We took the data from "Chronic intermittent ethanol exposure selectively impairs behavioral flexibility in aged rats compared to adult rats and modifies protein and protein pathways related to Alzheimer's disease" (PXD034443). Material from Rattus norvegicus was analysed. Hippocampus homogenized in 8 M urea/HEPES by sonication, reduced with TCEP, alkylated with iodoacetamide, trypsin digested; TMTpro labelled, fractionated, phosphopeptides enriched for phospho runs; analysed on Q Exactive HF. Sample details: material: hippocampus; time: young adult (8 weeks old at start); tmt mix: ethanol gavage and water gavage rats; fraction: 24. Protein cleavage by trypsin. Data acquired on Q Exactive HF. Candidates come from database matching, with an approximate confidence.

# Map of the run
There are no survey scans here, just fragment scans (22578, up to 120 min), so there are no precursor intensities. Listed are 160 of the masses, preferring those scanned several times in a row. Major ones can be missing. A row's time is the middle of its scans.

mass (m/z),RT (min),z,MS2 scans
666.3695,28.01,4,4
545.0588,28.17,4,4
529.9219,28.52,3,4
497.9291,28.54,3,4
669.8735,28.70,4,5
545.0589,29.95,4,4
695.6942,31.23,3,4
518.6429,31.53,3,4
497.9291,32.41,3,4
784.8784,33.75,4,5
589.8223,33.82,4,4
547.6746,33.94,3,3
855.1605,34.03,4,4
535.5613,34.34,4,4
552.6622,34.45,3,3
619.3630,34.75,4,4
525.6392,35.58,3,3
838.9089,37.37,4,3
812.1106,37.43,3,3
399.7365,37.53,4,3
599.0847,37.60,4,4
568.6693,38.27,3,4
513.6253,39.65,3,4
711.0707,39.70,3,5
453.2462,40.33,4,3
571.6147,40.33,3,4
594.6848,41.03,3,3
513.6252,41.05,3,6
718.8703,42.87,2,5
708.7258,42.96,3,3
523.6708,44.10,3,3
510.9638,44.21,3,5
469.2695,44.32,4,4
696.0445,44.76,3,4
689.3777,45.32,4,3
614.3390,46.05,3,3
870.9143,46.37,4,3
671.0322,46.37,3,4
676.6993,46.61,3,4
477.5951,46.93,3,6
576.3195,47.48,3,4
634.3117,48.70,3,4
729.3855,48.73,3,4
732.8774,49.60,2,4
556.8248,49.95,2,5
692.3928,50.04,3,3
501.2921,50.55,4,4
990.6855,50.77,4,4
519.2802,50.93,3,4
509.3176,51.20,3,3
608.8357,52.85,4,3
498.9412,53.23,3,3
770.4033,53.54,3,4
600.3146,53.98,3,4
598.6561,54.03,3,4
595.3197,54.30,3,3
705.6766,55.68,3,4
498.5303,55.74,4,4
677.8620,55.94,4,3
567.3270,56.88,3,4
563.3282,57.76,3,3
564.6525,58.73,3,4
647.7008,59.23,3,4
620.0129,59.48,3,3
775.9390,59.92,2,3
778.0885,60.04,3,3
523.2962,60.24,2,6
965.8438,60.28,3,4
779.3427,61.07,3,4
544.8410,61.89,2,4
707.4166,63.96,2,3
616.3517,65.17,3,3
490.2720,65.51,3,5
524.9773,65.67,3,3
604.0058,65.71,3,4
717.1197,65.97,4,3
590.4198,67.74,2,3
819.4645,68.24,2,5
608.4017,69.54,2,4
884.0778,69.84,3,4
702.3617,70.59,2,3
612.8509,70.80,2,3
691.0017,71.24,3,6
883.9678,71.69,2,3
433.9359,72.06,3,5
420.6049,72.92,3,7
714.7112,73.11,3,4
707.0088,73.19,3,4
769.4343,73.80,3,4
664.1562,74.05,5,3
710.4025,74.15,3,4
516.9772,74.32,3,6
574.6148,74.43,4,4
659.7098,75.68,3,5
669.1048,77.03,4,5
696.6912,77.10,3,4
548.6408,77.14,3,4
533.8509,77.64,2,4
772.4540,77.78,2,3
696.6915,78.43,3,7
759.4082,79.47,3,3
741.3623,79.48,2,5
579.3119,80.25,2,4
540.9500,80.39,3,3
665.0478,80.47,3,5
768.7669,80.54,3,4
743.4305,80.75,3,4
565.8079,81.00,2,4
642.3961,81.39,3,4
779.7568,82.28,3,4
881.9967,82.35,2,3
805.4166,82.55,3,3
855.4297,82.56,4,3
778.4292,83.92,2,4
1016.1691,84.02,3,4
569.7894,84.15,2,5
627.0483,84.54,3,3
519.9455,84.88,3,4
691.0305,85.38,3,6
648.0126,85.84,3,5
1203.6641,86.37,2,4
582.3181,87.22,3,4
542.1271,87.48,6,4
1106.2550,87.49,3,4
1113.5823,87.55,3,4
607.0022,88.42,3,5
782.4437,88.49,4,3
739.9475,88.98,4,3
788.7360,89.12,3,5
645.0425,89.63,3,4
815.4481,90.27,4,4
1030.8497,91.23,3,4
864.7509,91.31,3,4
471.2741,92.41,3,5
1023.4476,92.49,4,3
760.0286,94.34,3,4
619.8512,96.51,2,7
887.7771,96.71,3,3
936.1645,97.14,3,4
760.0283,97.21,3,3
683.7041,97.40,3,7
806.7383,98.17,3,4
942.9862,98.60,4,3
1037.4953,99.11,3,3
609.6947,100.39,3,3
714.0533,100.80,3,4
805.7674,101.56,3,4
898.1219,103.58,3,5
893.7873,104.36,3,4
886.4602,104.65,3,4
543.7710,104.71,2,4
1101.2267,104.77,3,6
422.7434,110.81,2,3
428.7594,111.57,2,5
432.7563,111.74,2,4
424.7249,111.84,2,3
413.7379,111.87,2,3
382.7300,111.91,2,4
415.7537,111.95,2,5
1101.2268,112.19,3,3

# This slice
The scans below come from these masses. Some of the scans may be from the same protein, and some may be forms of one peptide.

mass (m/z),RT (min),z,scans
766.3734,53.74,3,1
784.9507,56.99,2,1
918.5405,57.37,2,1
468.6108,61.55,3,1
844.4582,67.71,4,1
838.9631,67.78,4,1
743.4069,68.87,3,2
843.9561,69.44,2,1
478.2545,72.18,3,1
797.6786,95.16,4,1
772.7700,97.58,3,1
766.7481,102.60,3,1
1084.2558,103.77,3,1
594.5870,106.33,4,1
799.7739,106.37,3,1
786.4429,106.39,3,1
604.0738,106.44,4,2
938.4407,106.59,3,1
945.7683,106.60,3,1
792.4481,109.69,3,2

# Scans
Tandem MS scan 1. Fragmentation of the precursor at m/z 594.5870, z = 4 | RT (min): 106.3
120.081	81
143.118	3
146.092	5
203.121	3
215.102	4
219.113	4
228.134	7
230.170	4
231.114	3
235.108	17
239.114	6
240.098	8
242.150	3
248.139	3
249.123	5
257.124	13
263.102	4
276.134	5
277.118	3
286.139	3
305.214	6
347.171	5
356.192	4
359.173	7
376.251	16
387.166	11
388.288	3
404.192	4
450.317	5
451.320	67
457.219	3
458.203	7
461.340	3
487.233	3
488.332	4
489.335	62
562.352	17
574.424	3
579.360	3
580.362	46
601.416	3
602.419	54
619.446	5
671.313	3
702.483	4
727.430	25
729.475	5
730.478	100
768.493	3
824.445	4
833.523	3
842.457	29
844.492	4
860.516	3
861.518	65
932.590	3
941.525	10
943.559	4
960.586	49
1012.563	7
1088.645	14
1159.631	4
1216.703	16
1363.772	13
Peaks accounted for: 451.32 = y1, 580.36 = y2, 727.43 = y3, 842.46 = y4, 941.53 = y5, 1012.56 = y6, 1159.63 = y7, 376.25 = b1, 489.34 = b2, 602.42 = b3, 730.48 = b4, 861.52 = b5, 960.59 = b6, 1088.65 = b7, 1216.70 = b8, 1363.77 = b9, 562.35 = y2-H2O, 824.45 = y4-H2O, 844.49 = b5-NH3, 943.56 = b6-NH3, 461.34 = a2, 574.42 = a3, 702.48 = a4, 833.52 = a5, 932.59 = a6, 203.12 = int. MV-CO, 215.10 = int. VD, 219.11 = int. FA, 228.13 = int. VQ, 231.11 = int. MV, 235.11 = int. DF-CO, 242.15 = int. LQ, 248.14 = int. QF-CO, 249.12 = int. FE-CO, 257.12 = int. QQ, 263.10 = int. DF, 276.13 = int. QF, 277.12 = int. FE, 286.14 = int. AVD, 347.17 = int. QFA, 356.19 = int. VQQ, 359.17 = int. QMV, 404.19 = int. QQF, 487.23 = int. QMVQ, 120.08 = F immonium, 305.21 = tag ion
Peptide: [+304.2071]-ALLQMVQQFAVDFEK[+304.2071]
Match probability: 0.99
Next best: n/a

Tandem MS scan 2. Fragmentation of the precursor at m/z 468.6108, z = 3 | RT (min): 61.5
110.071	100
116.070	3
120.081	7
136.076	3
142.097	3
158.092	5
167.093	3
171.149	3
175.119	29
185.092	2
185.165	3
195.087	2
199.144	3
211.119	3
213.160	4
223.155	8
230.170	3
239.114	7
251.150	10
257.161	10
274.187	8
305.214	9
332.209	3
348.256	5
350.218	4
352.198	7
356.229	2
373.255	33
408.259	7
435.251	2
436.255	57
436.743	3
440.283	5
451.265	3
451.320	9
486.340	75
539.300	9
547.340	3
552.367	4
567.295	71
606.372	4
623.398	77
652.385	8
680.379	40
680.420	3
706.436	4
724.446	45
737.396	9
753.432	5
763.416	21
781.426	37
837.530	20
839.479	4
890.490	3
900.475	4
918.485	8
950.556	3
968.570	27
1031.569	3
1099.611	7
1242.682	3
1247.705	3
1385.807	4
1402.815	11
Peaks accounted for: 175.12 = y1, 274.19 = y2, 373.26 = y3, 486.34 = y4, 623.40 = y5, 724.45 = y6, 837.53 = y7, 968.57 = y8, 436.26 = b1, 567.30 = b2, 680.38 = b3, 781.43 = b4, 918.49 = b5, 1031.57 = b6, 158.09 = y1-NH3, 257.16 = y2-NH3, 356.23 = y3-NH3, 606.37 = y5-NH3, 706.44 = y6-H2O, 950.56 = y8-H2O, 763.42 = b4-H2O, 900.48 = b5-H2O, 408.26 = a1, 539.30 = a2, 652.39 = a3, 753.43 = a4, 890.49 = a5, 171.15 = int. VV-CO, 185.17 = int. LV-CO, 199.14 = int. VV, 211.12 = int. TH-CO, 213.16 = int. LV, 223.16 = int. HL-CO, 239.11 = int. TH, 251.15 = int. HL, 350.22 = int. HLV, 352.20 = int. LTH, 451.27 = int. THLV, 110.07 = H immonium, 305.21 = tag ion
Peptide: [+304.2071]-MMLTHLVVR
Match probability: 0.99
Next best: n/a

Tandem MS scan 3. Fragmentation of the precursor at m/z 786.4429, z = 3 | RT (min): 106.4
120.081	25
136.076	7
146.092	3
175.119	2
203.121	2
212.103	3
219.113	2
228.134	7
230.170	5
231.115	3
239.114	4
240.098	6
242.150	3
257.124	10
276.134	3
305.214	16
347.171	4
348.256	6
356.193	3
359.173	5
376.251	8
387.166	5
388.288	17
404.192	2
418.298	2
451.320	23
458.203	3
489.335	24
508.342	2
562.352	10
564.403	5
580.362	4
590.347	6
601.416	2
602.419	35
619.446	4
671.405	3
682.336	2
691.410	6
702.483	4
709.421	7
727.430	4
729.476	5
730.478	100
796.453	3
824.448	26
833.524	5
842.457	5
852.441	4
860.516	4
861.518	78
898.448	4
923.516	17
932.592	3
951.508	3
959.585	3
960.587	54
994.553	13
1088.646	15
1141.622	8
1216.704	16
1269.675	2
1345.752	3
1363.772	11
Peaks accounted for: none
Peptide: not identified

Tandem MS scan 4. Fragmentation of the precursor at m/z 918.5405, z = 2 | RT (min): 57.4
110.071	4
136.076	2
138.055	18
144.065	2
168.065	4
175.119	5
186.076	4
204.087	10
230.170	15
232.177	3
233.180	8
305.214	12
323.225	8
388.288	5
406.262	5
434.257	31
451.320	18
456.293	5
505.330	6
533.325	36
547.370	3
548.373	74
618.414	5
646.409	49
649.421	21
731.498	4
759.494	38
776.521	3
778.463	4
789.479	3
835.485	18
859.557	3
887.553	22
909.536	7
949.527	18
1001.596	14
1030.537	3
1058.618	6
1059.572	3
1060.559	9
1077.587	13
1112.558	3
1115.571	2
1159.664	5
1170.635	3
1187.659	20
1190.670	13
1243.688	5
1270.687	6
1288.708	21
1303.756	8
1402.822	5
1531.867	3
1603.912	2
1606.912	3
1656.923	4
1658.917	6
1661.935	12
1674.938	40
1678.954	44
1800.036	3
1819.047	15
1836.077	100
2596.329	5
Peaks accounted for: 451.32 = y1, 548.37 = y2, 649.42 = y3, 778.46 = y4, 835.49 = y5, 949.53 = y6, 1077.59 = y7, 1190.67 = y8, 1303.76 = y9, 1402.82 = y10, 434.26 = b1, 533.33 = b2, 646.41 = b3, 759.49 = b4, 887.55 = b5, 1001.60 = b6, 1058.62 = b7, 1187.66 = b8, 1288.71 = b9, 1059.57 = y7-H2O, 1060.56 = y7-NH3, 1170.64 = b8-NH3, 1270.69 = b9-H2O, 406.26 = a1, 505.33 = a2, 618.41 = a3, 731.50 = a4, 859.56 = a5, 1159.66 = a8, 909.54 = precursor-H2O++, 1836.08 = precursor, 305.21 = tag ion
Peptide: [+304.2071]-EVLLQNGETPK[+304.2071]
Match probability: 0.99
Next best: n/a

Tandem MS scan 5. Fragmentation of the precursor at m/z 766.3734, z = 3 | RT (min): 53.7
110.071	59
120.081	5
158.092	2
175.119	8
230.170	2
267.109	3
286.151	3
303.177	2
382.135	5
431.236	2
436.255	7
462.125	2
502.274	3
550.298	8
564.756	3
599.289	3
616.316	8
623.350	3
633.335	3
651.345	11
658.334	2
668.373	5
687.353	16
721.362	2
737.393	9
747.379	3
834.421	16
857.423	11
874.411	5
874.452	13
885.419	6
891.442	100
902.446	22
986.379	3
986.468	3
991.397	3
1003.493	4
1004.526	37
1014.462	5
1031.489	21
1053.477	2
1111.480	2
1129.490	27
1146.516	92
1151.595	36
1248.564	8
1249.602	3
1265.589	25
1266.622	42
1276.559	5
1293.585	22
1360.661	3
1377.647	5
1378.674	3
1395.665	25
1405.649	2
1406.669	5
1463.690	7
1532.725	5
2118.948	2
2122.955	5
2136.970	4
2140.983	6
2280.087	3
Peaks accounted for: 175.12 = y1, 303.18 = y2, 431.24 = y3, 502.27 = y4, 616.32 = y5, 687.35 = y6, 834.42 = y7, 891.44 = y8, 1004.53 = y9, 1151.60 = y10, 1266.62 = y11, 1395.67 = y12, 1532.73 = y13, 874.41 = y15++, 436.26 = b1, 550.30 = b2, 651.35 = b3, 902.45 = b5, 1031.49 = b6, 1146.52 = b7, 1293.59 = b8, 1406.67 = b9, 1463.69 = b10, 158.09 = y1-NH3, 286.15 = y2-NH3, 599.29 = y5-NH3, 1249.60 = y11-NH3, 1377.65 = y12-H2O, 633.34 = b3-H2O, 747.38 = b4-H2O, 885.42 = b5-NH3, 1014.46 = b6-NH3, 1129.49 = b7-NH3, 564.76 = b7-H2O++, 1276.56 = b8-NH3, 1053.48 = b16-NH3++, 623.35 = a3, 874.45 = a5, 1003.49 = a6, 1265.59 = a8, 1378.67 = a9, 267.11 = int. HE, 382.14 = int. HED, 110.07 = H immonium, 120.08 = F immonium
Peptide: [+304.2071]-MNTNHEDFIGFANAQQR
Match probability: 0.99
Next best: n/a

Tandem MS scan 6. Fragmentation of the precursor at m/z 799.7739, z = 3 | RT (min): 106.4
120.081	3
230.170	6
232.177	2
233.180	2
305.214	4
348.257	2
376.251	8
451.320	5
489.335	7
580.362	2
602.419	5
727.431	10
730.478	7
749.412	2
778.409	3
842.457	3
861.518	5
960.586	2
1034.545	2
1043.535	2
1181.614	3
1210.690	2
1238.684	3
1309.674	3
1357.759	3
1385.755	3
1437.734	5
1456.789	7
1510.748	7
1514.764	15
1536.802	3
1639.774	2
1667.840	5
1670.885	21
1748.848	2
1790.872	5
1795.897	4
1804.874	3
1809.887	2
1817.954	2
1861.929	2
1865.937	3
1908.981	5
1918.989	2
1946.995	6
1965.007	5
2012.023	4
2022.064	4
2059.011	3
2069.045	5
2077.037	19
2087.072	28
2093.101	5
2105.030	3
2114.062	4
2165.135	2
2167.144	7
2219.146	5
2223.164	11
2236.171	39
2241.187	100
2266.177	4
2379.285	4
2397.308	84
Peaks accounted for: none
Peptide: no reliable match

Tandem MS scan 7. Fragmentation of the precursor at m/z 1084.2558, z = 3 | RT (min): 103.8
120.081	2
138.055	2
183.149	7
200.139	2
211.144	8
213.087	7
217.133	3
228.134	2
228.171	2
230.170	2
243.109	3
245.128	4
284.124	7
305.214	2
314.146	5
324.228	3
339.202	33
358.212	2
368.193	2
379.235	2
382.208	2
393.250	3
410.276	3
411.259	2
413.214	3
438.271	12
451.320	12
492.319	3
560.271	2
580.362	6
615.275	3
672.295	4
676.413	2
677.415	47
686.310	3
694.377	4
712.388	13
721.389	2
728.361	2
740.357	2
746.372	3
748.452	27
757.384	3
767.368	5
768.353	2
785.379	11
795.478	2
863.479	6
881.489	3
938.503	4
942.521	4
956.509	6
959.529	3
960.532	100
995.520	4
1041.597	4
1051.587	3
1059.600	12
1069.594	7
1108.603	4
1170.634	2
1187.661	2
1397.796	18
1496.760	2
Peaks accounted for: 451.32 = y1, 580.36 = y2, 677.42 = y3, 748.45 = y4, 863.48 = y5, 960.53 = y6, 1059.60 = y7, 1187.66 = y8, 1397.80 = y10, 243.11 = b3, 314.15 = b4, 413.21 = b5, 615.28 = b7, 672.30 = b8, 785.38 = b9, 995.52 = b11, 1108.60 = b12, 1496.76 = b16, 942.52 = y6-H2O, 1041.60 = y7-H2O, 1170.63 = y8-NH3, 767.37 = b9-H2O, 768.35 = b9-NH3, 757.38 = a9, 183.15 = int. IP-CO, 200.14 = int. QV-CO, 211.14 = int. IP, 213.09 = int. DP, 217.13 = int. PF-CO, 228.13 = int. QV, 245.13 = int. PF, 284.12 = int. PDA, 324.23 = int. IPL, 339.20 = int. PLQ, 358.21 = int. PFI, 411.26 = int. PLLS, 438.27 = int. PLQV, 120.08 = F immonium, 305.21 = tag ion
Peptide: GGQAVDSGIPLLSVSDPFIPLQVPDAPEK[+304.2071]
Match probability: 0.99
Next best: n/a

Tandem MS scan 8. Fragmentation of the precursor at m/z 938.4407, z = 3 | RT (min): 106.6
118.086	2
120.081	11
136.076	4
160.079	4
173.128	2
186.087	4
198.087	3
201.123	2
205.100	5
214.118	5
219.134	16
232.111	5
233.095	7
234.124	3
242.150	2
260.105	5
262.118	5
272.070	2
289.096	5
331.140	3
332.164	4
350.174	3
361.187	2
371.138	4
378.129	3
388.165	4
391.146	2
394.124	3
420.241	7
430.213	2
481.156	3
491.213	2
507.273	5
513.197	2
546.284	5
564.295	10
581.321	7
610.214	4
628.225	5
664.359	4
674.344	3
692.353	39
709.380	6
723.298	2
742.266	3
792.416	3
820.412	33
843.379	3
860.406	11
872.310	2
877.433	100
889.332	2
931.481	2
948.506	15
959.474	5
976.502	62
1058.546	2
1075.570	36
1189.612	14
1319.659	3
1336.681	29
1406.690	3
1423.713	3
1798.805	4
Peaks accounted for: 118.09 = y1, 219.13 = y2, 350.17 = y3, 420.24 = b1, 507.27 = b2, 564.30 = b3, 692.35 = b4, 820.41 = b5, 877.43 = b6, 976.50 = b7, 1075.57 = b8, 1189.61 = b9, 1336.68 = b10, 1423.71 = b11, 201.12 = y2-H2O, 332.16 = y3-H2O, 546.28 = b3-H2O, 674.34 = b4-H2O, 860.41 = b6-NH3, 959.47 = b7-NH3, 1058.55 = b8-NH3, 1319.66 = b10-NH3, 1406.69 = b11-NH3, 1798.81 = b14-H2O, 664.36 = a4, 792.42 = a5, 948.51 = a7, 186.09 = int. GQ, 205.10 = int. MT-CO, 214.12 = int. VN, 232.11 = int. C[+57.0215]V-CO, 233.10 = int. MT, 234.12 = int. NF-CO, 242.15 = int. IQ, 260.11 = int. C[+57.0215]V, 262.12 = int. NF, 289.10 = int. QC[+57.0215], 361.19 = int. VNF, 378.13 = int. DDF, 388.17 = int. QC[+57.0215]V, 391.15 = int. C[+57.0215]VM, 394.12 = int. YDD, 481.16 = int. SYDD, 491.21 = int. DDFI, 513.20 = int. FSYD, 120.08 = F immonium, 136.08 = Y immonium
Peptide: [+304.2071]-DSGQQGVVNFSYDDFIQC[+57.0215]VMTV
Match probability: 0.99
Next best: n/a

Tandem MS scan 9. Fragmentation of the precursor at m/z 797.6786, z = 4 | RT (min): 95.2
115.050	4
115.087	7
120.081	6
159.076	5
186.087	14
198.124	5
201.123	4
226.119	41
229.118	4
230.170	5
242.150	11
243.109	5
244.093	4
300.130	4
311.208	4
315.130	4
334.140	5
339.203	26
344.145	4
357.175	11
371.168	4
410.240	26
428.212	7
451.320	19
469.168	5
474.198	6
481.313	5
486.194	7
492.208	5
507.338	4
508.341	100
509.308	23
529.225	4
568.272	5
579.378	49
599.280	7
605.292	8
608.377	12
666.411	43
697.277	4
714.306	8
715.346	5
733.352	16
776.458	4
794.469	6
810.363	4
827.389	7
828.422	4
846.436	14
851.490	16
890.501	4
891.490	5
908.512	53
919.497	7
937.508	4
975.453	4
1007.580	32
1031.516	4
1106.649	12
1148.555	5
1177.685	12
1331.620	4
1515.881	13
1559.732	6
Peaks accounted for: 451.32 = y1, 508.34 = y2, 579.38 = y3, 666.41 = y4, 794.47 = y5, 851.49 = y6, 908.51 = y7, 1007.58 = y8, 1106.65 = y9, 1177.69 = y10, 1515.88 = y13, 242.15 = b2, 357.18 = b3, 428.21 = b4, 733.35 = b7, 846.44 = b8, 1031.52 = b10, 1331.62 = b13, 1559.73 = b15, 776.46 = y5-H2O, 890.50 = y7-H2O, 891.49 = y7-NH3, 715.35 = b7-H2O, 828.42 = b8-H2O, 115.05 = int. GG, 159.08 = int. SA, 186.09 = int. GQ, 198.12 = int. PQ-CO, 201.12 = int. DL-CO, 226.12 = int. PQ, 229.12 = int. DL, 243.11 = int. QN, 244.09 = int. QD, 300.13 = int. GQN, 315.13 = int. QDA, 334.14 = int. DAF, 339.20 = int. LPQ, 344.15 = int. DLD, 371.17 = int. GQNA, 410.24 = int. PQIA, 509.31 = int. PQIAV, 608.38 = int. PQIAVV, 120.08 = F immonium
Peptide: LQDAFSAIGQNADLDLPQIAVVGGQSAGK[+304.2071]
Match probability: 0.99
Next best: n/a

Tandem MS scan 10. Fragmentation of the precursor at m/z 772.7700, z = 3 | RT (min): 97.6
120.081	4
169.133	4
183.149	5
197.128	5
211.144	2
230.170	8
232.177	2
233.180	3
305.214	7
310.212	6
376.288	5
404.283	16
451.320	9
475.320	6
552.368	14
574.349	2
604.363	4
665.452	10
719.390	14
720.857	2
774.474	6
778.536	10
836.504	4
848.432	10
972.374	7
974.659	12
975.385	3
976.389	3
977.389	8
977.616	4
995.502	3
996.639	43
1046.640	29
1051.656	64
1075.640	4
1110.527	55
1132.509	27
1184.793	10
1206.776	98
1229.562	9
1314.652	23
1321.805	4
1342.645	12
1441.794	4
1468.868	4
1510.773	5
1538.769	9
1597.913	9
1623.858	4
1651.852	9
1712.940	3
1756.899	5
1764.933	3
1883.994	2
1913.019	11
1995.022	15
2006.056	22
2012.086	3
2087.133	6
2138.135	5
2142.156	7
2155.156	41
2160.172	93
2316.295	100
Peaks accounted for: 451.32 = y1, 552.37 = y2, 665.45 = y3, 778.54 = y4, 974.66 = y6, 1184.79 = y8, 1321.81 = y9, 1468.87 = y10, 1597.91 = y11, 1712.94 = y12, 1913.02 = y14, 404.28 = b1, 475.32 = b2, 604.36 = b3, 719.39 = b4, 848.43 = b5, 995.50 = b6, 1132.51 = b7, 1229.56 = b8, 1342.65 = b9, 1538.77 = b11, 1651.85 = b12, 1764.93 = b13, 376.29 = a1, 1314.65 = a9, 1510.77 = a11, 1623.86 = a12, 2316.30 = precursor, 310.21 = int. IPV, 120.08 = F immonium, 305.21 = tag ion
Peptide: [+304.2071]-VAEDEFDPIPVLITK[+304.2071] with a sodium ion in place of a proton (+21.982 Da) (unlocalised)
Match probability: 0.90
Next best: n/a

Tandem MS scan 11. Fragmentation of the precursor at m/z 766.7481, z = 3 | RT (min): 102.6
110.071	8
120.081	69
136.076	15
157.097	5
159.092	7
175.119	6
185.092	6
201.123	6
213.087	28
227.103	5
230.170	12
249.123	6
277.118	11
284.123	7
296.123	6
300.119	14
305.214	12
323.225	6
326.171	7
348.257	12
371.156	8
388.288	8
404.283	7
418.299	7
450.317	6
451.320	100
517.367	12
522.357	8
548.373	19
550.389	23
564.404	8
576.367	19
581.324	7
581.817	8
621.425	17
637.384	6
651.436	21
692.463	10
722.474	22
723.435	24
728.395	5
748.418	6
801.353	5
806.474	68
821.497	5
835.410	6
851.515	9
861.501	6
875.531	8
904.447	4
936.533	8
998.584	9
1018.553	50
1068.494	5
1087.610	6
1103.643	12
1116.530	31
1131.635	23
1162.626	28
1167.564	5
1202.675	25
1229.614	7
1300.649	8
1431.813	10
Peaks accounted for: 451.32 = y1, 550.39 = y2, 651.44 = y3, 722.47 = y4, 851.52 = y5, 998.58 = y6, 576.37 = b3, 723.44 = b4, 904.45 = b5, 1116.53 = b7, 1229.61 = b8, 1300.65 = b9, 806.47 = b5-H3PO4, 1018.55 = b7-H3PO4, 1131.64 = b8-H3PO4, 1202.68 = b9-H3PO4, 548.37 = a3, 185.09 = int. PD-CO, 201.12 = int. TV, 213.09 = int. PD, 249.12 = int. FE-CO, 277.12 = int. FE, 326.17 = int. PDL, 120.08 = F immonium, 305.21 = tag ion
Peptide: [+304.2071]-TGLFT[+79.9663]PDLAFEATVK[+304.2071]
Match probability: 0.99
Next best: n/a

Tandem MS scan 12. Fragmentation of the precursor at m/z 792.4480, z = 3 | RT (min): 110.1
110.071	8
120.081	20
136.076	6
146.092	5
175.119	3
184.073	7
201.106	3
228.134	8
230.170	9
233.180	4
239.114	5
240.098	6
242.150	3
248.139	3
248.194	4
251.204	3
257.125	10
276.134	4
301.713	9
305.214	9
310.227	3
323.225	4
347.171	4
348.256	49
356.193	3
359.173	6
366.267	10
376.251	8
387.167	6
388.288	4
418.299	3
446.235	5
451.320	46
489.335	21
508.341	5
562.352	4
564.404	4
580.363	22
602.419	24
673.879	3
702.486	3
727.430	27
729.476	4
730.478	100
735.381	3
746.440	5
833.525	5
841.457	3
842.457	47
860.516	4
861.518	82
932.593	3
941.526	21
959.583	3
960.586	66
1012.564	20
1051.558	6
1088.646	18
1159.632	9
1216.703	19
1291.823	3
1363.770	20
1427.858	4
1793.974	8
The same neutral mass as scan 1, at another charge, but 4 min later. The peaks in common include scan 1's b9, y1, y2, y3, y4, y5, y6 and y7.
Peaks accounted for: 451.32 = y1, 580.36 = y2, 727.43 = y3, 842.46 = y4, 941.53 = y5, 1012.56 = y6, 1159.63 = y7, 376.25 = b1, 489.34 = b2, 602.42 = b3, 730.48 = b4, 861.52 = b5, 960.59 = b6, 1088.65 = b7, 1216.70 = b8, 1363.77 = b9, 562.35 = y2-H2O, 348.26 = a1, 702.49 = a4, 833.53 = a5, 932.59 = a6, 228.13 = int. VQ, 242.15 = int. LQ, 248.14 = int. QF-CO, 257.13 = int. QQ, 276.13 = int. QF, 347.17 = int. QFA, 356.19 = int. VQQ, 359.17 = int. QMV, 120.08 = F immonium, 305.21 = tag ion
Peptide: [+304.2071]-ALLQMVQQFAVDFEK[+304.2071]
Match probability: 0.99
Next best: n/a

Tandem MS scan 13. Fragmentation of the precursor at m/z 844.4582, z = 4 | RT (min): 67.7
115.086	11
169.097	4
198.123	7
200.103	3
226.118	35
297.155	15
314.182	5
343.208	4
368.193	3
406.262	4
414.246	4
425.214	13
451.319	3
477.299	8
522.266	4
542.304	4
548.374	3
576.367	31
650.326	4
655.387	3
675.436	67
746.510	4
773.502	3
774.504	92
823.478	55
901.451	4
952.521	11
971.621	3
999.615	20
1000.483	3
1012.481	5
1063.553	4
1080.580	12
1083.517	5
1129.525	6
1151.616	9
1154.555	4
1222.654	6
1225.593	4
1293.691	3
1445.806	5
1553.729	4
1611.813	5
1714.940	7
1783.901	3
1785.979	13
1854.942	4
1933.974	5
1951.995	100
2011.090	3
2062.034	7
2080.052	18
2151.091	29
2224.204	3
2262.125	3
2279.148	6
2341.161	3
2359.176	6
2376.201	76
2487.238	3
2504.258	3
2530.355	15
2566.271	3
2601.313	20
Peaks accounted for: none
Peptide: no peptide assigned

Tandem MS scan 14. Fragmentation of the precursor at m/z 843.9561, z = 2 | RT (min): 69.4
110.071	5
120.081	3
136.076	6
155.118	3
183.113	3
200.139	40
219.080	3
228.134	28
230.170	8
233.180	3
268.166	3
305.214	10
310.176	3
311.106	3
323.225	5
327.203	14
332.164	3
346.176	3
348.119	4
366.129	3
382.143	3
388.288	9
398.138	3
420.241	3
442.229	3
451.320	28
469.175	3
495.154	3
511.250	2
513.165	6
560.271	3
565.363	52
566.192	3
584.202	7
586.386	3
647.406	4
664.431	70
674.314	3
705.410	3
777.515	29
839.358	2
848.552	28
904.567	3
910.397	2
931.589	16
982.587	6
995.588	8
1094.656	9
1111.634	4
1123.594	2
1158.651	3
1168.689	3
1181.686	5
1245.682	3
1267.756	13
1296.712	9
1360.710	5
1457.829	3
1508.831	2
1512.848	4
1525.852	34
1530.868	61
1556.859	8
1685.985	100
Peaks accounted for: 451.32 = y1, 565.36 = y2, 664.43 = y3, 777.52 = y4, 848.55 = y5, 995.59 = y6, 1158.65 = y7, 1245.68 = y8, 1360.71 = y9, 228.13 = b2, 327.20 = b3, 442.23 = b4, 839.36 = b7, 910.40 = b8, 647.41 = y3-NH3, 931.59 = y6-CH4SO, 1094.66 = y7-CH4SO, 1181.69 = y8-CH4SO, 1296.71 = y9-CH4SO, 310.18 = b3-NH3, 511.25 = b5-H2O, 674.31 = b6-H2O, 200.14 = a2, 219.08 = int. M[+15.9949]A, 311.11 = int. YM[+15.9949], 332.16 = int. M[+15.9949]AI, 348.12 = int. DSY-H2O, 366.13 = int. DSY, 382.14 = int. YM[+15.9949]A, 398.14 = int. SYM[+15.9949], 469.18 = int. SYM[+15.9949]A, 513.17 = int. DSYM[+15.9949], 136.08 = Y immonium, 305.21 = tag ion
Peptide: NLVDSYM[+15.9949]AIVNK[+304.2071]
Match probability: 0.99
Next best: n/a

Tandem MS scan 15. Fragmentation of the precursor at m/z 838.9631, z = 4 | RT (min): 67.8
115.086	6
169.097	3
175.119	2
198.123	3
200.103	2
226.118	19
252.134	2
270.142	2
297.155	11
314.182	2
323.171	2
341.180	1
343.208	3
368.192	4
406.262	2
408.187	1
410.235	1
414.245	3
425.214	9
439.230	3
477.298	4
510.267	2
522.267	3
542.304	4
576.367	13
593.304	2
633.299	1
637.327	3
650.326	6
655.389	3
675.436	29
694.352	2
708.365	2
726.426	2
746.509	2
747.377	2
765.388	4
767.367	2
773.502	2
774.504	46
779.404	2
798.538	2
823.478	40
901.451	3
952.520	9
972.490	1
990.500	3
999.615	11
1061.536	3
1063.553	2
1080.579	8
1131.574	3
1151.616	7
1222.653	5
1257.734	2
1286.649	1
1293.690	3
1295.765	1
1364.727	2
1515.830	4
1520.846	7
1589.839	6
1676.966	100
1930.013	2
Peaks accounted for: 175.12 = y1, 343.21 = y3, 414.25 = y4, 542.30 = y5, 655.39 = y6, 726.43 = y7, 823.48 = y8, 952.52 = y9, 1080.58 = y10, 1151.62 = y11, 1222.65 = y12, 1293.69 = y13, 1364.73 = y14, 1589.84 = y16, 1930.01 = y20, 406.26 = b1, 477.30 = b2, 576.37 = b3, 675.44 = b4, 774.50 = b5, 999.62 = b7, 1295.77 = b10, 1063.55 = y10-NH3, 746.51 = a5, 169.10 = int. PA, 198.12 = int. PQ-CO, 200.10 = int. QA, 226.12 = int. PQ, 297.16 = int. PQA, 323.17 = int. PQP, 341.18 = int. PATA, 368.19 = int. AQPA, 425.21 = int. QPQA, 439.23 = int. PQAAA, 510.27 = int. PQAAAA, 522.27 = int. PQPQA, 593.30 = int. PQAQPA, 650.33 = int. PQPQAQ
Peptide: [+304.2071]-TAVVVPQPQAQPATAPQAAAAQEPAIQAPAR
Match probability: 0.99
Next best: n/a

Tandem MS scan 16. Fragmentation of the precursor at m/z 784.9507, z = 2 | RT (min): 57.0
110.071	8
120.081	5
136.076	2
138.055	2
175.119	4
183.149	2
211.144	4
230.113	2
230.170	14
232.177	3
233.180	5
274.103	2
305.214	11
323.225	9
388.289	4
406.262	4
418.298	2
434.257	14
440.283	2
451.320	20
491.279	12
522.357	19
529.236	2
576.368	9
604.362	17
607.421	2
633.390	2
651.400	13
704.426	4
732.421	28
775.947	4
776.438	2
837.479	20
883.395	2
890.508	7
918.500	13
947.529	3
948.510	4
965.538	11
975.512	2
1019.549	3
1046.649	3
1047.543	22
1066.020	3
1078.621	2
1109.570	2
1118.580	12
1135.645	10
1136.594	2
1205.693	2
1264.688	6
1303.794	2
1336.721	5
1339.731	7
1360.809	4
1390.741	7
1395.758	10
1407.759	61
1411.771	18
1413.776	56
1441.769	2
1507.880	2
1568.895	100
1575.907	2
Peaks accounted for: 451.32 = y1, 522.36 = y2, 651.40 = y3, 837.48 = y4, 965.54 = y5, 1078.62 = y6, 1135.65 = y7, 434.26 = b1, 491.28 = b2, 604.36 = b3, 732.42 = b4, 918.50 = b5, 1047.54 = b6, 1118.58 = b7, 633.39 = y3-H2O, 947.53 = y5-H2O, 948.51 = y5-NH3, 406.26 = a1, 576.37 = a3, 704.43 = a4, 890.51 = a5, 1019.55 = a6, 775.95 = precursor-H2O++, 776.44 = precursor-NH3++, 1568.90 = precursor, 305.21 = tag ion
Peptide: [+304.2071]-EGIQWEAK[+304.2071]
Match probability: 0.99
Next best: n/a

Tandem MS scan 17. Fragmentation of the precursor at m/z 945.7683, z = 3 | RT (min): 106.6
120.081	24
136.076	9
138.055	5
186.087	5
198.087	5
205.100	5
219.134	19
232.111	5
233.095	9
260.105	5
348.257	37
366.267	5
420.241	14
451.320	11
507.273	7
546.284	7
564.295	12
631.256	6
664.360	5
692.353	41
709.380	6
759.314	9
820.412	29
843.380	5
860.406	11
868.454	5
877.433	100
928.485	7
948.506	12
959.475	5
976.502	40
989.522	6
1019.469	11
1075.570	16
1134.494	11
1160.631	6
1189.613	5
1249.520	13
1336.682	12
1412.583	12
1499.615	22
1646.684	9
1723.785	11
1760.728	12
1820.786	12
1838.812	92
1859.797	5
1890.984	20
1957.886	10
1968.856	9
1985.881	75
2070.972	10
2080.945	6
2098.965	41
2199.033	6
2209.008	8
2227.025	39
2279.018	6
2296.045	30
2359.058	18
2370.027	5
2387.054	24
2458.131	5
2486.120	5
Compared with scan 8, this peptide measures about 21.98 Da heavier. Recurring here: that scan's b4, b5, b6, b7, b8, b9, b10 and y2.
Peaks accounted for: 219.13 = y2, 1249.52 = y10, 1412.58 = y11, 1499.62 = y12, 1646.68 = y13, 1760.73 = y14, 1859.80 = y15, 420.24 = b1, 507.27 = b2, 564.30 = b3, 692.35 = b4, 820.41 = b5, 877.43 = b6, 976.50 = b7, 1075.57 = b8, 1189.61 = b9, 1336.68 = b10, 1723.79 = b13, 1838.81 = b14, 1985.88 = b15, 2098.97 = b16, 2227.03 = b17, 2387.05 = b18, 2486.12 = b19, 546.28 = b3-H2O, 860.41 = b6-NH3, 959.48 = b7-NH3, 1820.79 = b14-H2O, 1968.86 = b15-NH3, 2080.95 = b16-H2O, 2209.01 = b17-H2O, 2370.03 = b18-NH3, 664.36 = a4, 948.51 = a7, 1957.89 = a15, 2070.97 = a16, 2199.03 = a17, 2359.06 = a18, 2458.13 = a19, 186.09 = int. GQ, 205.10 = int. MT-CO, 232.11 = int. C[+57.0215]V-CO, 233.10 = int. MT, 260.11 = int. C[+57.0215]V, 120.08 = F immonium, 136.08 = Y immonium
Peptide: [+304.2071]-DSGQQGVVNFSYDDFIQC[+57.0215]VMTV + a sodium ion in place of a proton (+21.982 Da) (site open)
Match probability: 0.90
Next best: n/a

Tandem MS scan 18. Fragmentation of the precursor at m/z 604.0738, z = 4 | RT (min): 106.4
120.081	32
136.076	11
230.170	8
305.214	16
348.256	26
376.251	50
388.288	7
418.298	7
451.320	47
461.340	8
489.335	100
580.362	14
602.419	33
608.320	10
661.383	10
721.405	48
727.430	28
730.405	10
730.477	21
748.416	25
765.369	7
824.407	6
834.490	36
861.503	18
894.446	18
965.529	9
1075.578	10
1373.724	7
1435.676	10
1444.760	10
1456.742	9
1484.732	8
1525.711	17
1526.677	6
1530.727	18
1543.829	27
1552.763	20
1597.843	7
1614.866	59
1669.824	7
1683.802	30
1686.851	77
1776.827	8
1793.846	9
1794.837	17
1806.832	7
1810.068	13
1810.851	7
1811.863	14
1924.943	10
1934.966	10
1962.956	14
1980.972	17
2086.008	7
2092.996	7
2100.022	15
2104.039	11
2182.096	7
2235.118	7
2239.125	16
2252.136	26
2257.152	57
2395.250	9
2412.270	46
Against scan 12, the neutral mass is about 37.94 Da heavier. Shared peaks include that scan's b1, b2, b3, b4, y1, y2 and y3.
Peaks accounted for: 451.32 = y1, 580.36 = y2, 727.43 = y3, 1552.76 = y10, 1683.80 = y11, 1811.86 = y12, 1924.94 = y13, 376.25 = b1, 489.34 = b2, 602.42 = b3, 730.48 = b4, 1686.85 = b12, 1962.96 = b14, 1435.68 = y9-H2O, 1793.85 = y12-H2O, 1794.84 = y12-NH3, 1669.82 = b12-NH3, 348.26 = a1, 461.34 = a2, 1934.97 = a14, 120.08 = F immonium, 305.21 = tag ion
Peptide: [+304.2071]-ALLQMVQQFAVDFEK[+304.2071], carrying a calcium ion in place of two protons (+37.947 Da) at an undetermined site
Match probability: 0.90
Next best: n/a

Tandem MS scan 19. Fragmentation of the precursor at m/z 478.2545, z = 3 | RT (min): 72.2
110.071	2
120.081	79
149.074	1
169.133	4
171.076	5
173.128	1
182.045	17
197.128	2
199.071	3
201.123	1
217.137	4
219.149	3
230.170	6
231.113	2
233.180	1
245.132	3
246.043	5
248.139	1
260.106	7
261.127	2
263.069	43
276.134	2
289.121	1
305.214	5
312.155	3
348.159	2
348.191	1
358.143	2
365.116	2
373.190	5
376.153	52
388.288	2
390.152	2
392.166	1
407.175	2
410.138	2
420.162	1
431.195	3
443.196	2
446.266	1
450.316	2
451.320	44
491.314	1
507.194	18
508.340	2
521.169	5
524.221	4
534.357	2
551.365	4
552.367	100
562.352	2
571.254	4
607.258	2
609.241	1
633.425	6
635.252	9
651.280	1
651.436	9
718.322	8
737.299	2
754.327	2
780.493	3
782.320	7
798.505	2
Peaks accounted for: 451.32 = y1, 552.37 = y2, 651.44 = y3, 798.51 = y4, 263.07 = b2, 376.15 = b3, 507.19 = b4, 635.25 = b5, 782.32 = b6, 534.36 = y2-H2O, 633.43 = y3-H2O, 780.49 = y4-H2O, 199.07 = b2-CH4SO, 312.16 = b3-CH4SO, 358.14 = b3-H2O, 443.20 = b4-CH4SO, 571.25 = b5-CH4SO, 718.32 = b6-CH4SO, 348.16 = a3, 607.26 = a5, 754.33 = a6, 173.13 = int. VT-CO, 201.12 = int. VT, 217.14 = int. LM-CO, 245.13 = int. LM, 248.14 = int. QF-CO, 260.11 = int. MQ, 261.13 = int. M[+15.9949]L, 276.13 = int. QF, 348.19 = int. FVT, 373.19 = int. LMQ, 392.17 = int. M[+15.9949]LM, 407.18 = int. MQF, 120.08 = F immonium, 305.21 = tag ion
Peptide: DM[+15.9949]LMQFVTK[+304.2071]
Match probability: 0.99
Next best: n/a

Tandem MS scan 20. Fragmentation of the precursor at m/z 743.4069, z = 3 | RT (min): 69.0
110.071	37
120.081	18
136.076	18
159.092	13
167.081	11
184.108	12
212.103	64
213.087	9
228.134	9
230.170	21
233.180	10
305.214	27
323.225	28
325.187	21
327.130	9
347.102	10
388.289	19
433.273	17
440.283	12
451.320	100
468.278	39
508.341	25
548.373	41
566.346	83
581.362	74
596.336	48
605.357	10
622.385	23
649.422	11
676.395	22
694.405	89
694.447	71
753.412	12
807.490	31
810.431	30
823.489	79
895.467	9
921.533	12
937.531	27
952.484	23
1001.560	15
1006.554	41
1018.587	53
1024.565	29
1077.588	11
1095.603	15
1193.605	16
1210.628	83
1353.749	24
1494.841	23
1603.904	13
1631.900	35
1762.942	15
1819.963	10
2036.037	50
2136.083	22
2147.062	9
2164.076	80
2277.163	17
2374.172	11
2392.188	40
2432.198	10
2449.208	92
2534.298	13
Peaks accounted for: 451.32 = y1, 566.35 = y2, 694.41 = y3, 807.49 = y4, 921.53 = y5, 1018.59 = y6, 468.28 = b1, 581.36 = b2, 694.45 = b3, 823.49 = b4, 937.53 = b5, 1024.57 = b6, 1095.60 = b7, 1210.63 = b8, 676.40 = y3-H2O, 1001.56 = y6-NH3, 1006.55 = b6-H2O, 1077.59 = b7-H2O, 1193.61 = b8-NH3, 440.28 = a1, 184.11 = int. PN-CO, 212.10 = int. PN, 213.09 = int. DP, 228.13 = int. NI, 325.19 = int. PNI, 327.13 = int. DPN, 136.08 = Y immonium, 305.21 = tag ion
Peptide: [+304.2071]-YLLENSADPNIQDK[+304.2071]
Match probability: 0.99
Next best: n/a

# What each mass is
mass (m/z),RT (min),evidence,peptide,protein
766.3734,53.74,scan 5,[+304.2071]-MNTNHEDFIGFANAQQR,Dnm1
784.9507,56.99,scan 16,[+304.2071]-EGIQWEAK[+304.2071],Chd4
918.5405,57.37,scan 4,[+304.2071]-EVLLQNGETPK[+304.2071],Chd4
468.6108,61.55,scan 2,[+304.2071]-MMLTHLVVR,Chd4
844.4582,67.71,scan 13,unknown,-
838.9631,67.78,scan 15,[+304.2071]-TAVVVPQPQAQPATAPQAAAAQEPAIQAPAR,a variant or close relative of Aak1
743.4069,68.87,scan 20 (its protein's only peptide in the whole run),[+304.2071]-YLLENSADPNIQDK[+304.2071],Ankrd34b (rests on one peptide)
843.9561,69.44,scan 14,NLVDSYM[+15.9949]AIVNK[+304.2071],Dnm1
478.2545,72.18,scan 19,DM[+15.9949]LMQFVTK[+304.2071],Dnm1
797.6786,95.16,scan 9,LQDAFSAIGQNADLDLPQIAVVGGQSAGK[+304.2071],Dnm1
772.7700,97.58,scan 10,"[+304.2071]-VAEDEFDPIPVLITK[+304.2071], carrying a sodium ion in place of a proton (+21.982 Da) at an undetermined site",Aak1
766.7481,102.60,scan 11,[+304.2071]-TGLFT[+79.9663]PDLAFEATVK[+304.2071],Dnm1
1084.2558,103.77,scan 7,GGQAVDSGIPLLSVSDPFIPLQVPDAPEK[+304.2071],Aak1
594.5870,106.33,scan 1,[+304.2071]-ALLQMVQQFAVDFEK[+304.2071],Dnm1 (or a close relative)
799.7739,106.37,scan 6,unknown,-
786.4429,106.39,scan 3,unknown,-
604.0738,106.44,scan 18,[+304.2071]-ALLQMVQQFAVDFEK[+304.2071] with a calcium ion in place of two protons (+37.947 Da) (unlocalised),Dnm1 (or a close relative)
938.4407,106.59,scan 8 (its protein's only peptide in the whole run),[+304.2071]-DSGQQGVVNFSYDDFIQC[+57.0215]VMTV,Sri (rests on one peptide)
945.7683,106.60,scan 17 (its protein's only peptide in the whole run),"[+304.2071]-DSGQQGVVNFSYDDFIQC[+57.0215]VMTV, carrying a sodium ion in place of a proton (+21.982 Da) at an undetermined site",Sri (rests on one peptide)
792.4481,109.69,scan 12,[+304.2071]-ALLQMVQQFAVDFEK[+304.2071],Dnm1 (or a close relative)

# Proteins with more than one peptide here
- Scans 1, 5, 9, 11, 12, 14, 18 and 19: 6 peptides of Dynamin-1 (Dnm1, P21575). These scans cover residues 16-44, 158-166, 328-342, 400-414, 486-502 and 664-675 of its 864 residues. 1 of the peptides could also come from a close relative.
- Scans 2, 4 and 16: 3 peptides of Chromodomain-helicase-DNA-binding protein 4 (Chd4, E9PU01). These scans cover residues 417-424, 1192-1200 and 1687-1697 of its 1928 residues.
- Scans 7, 10 and 15: 3 peptides of AP2-associated protein kinase 1 (Aak1, P0C1X8) or of its close relatives.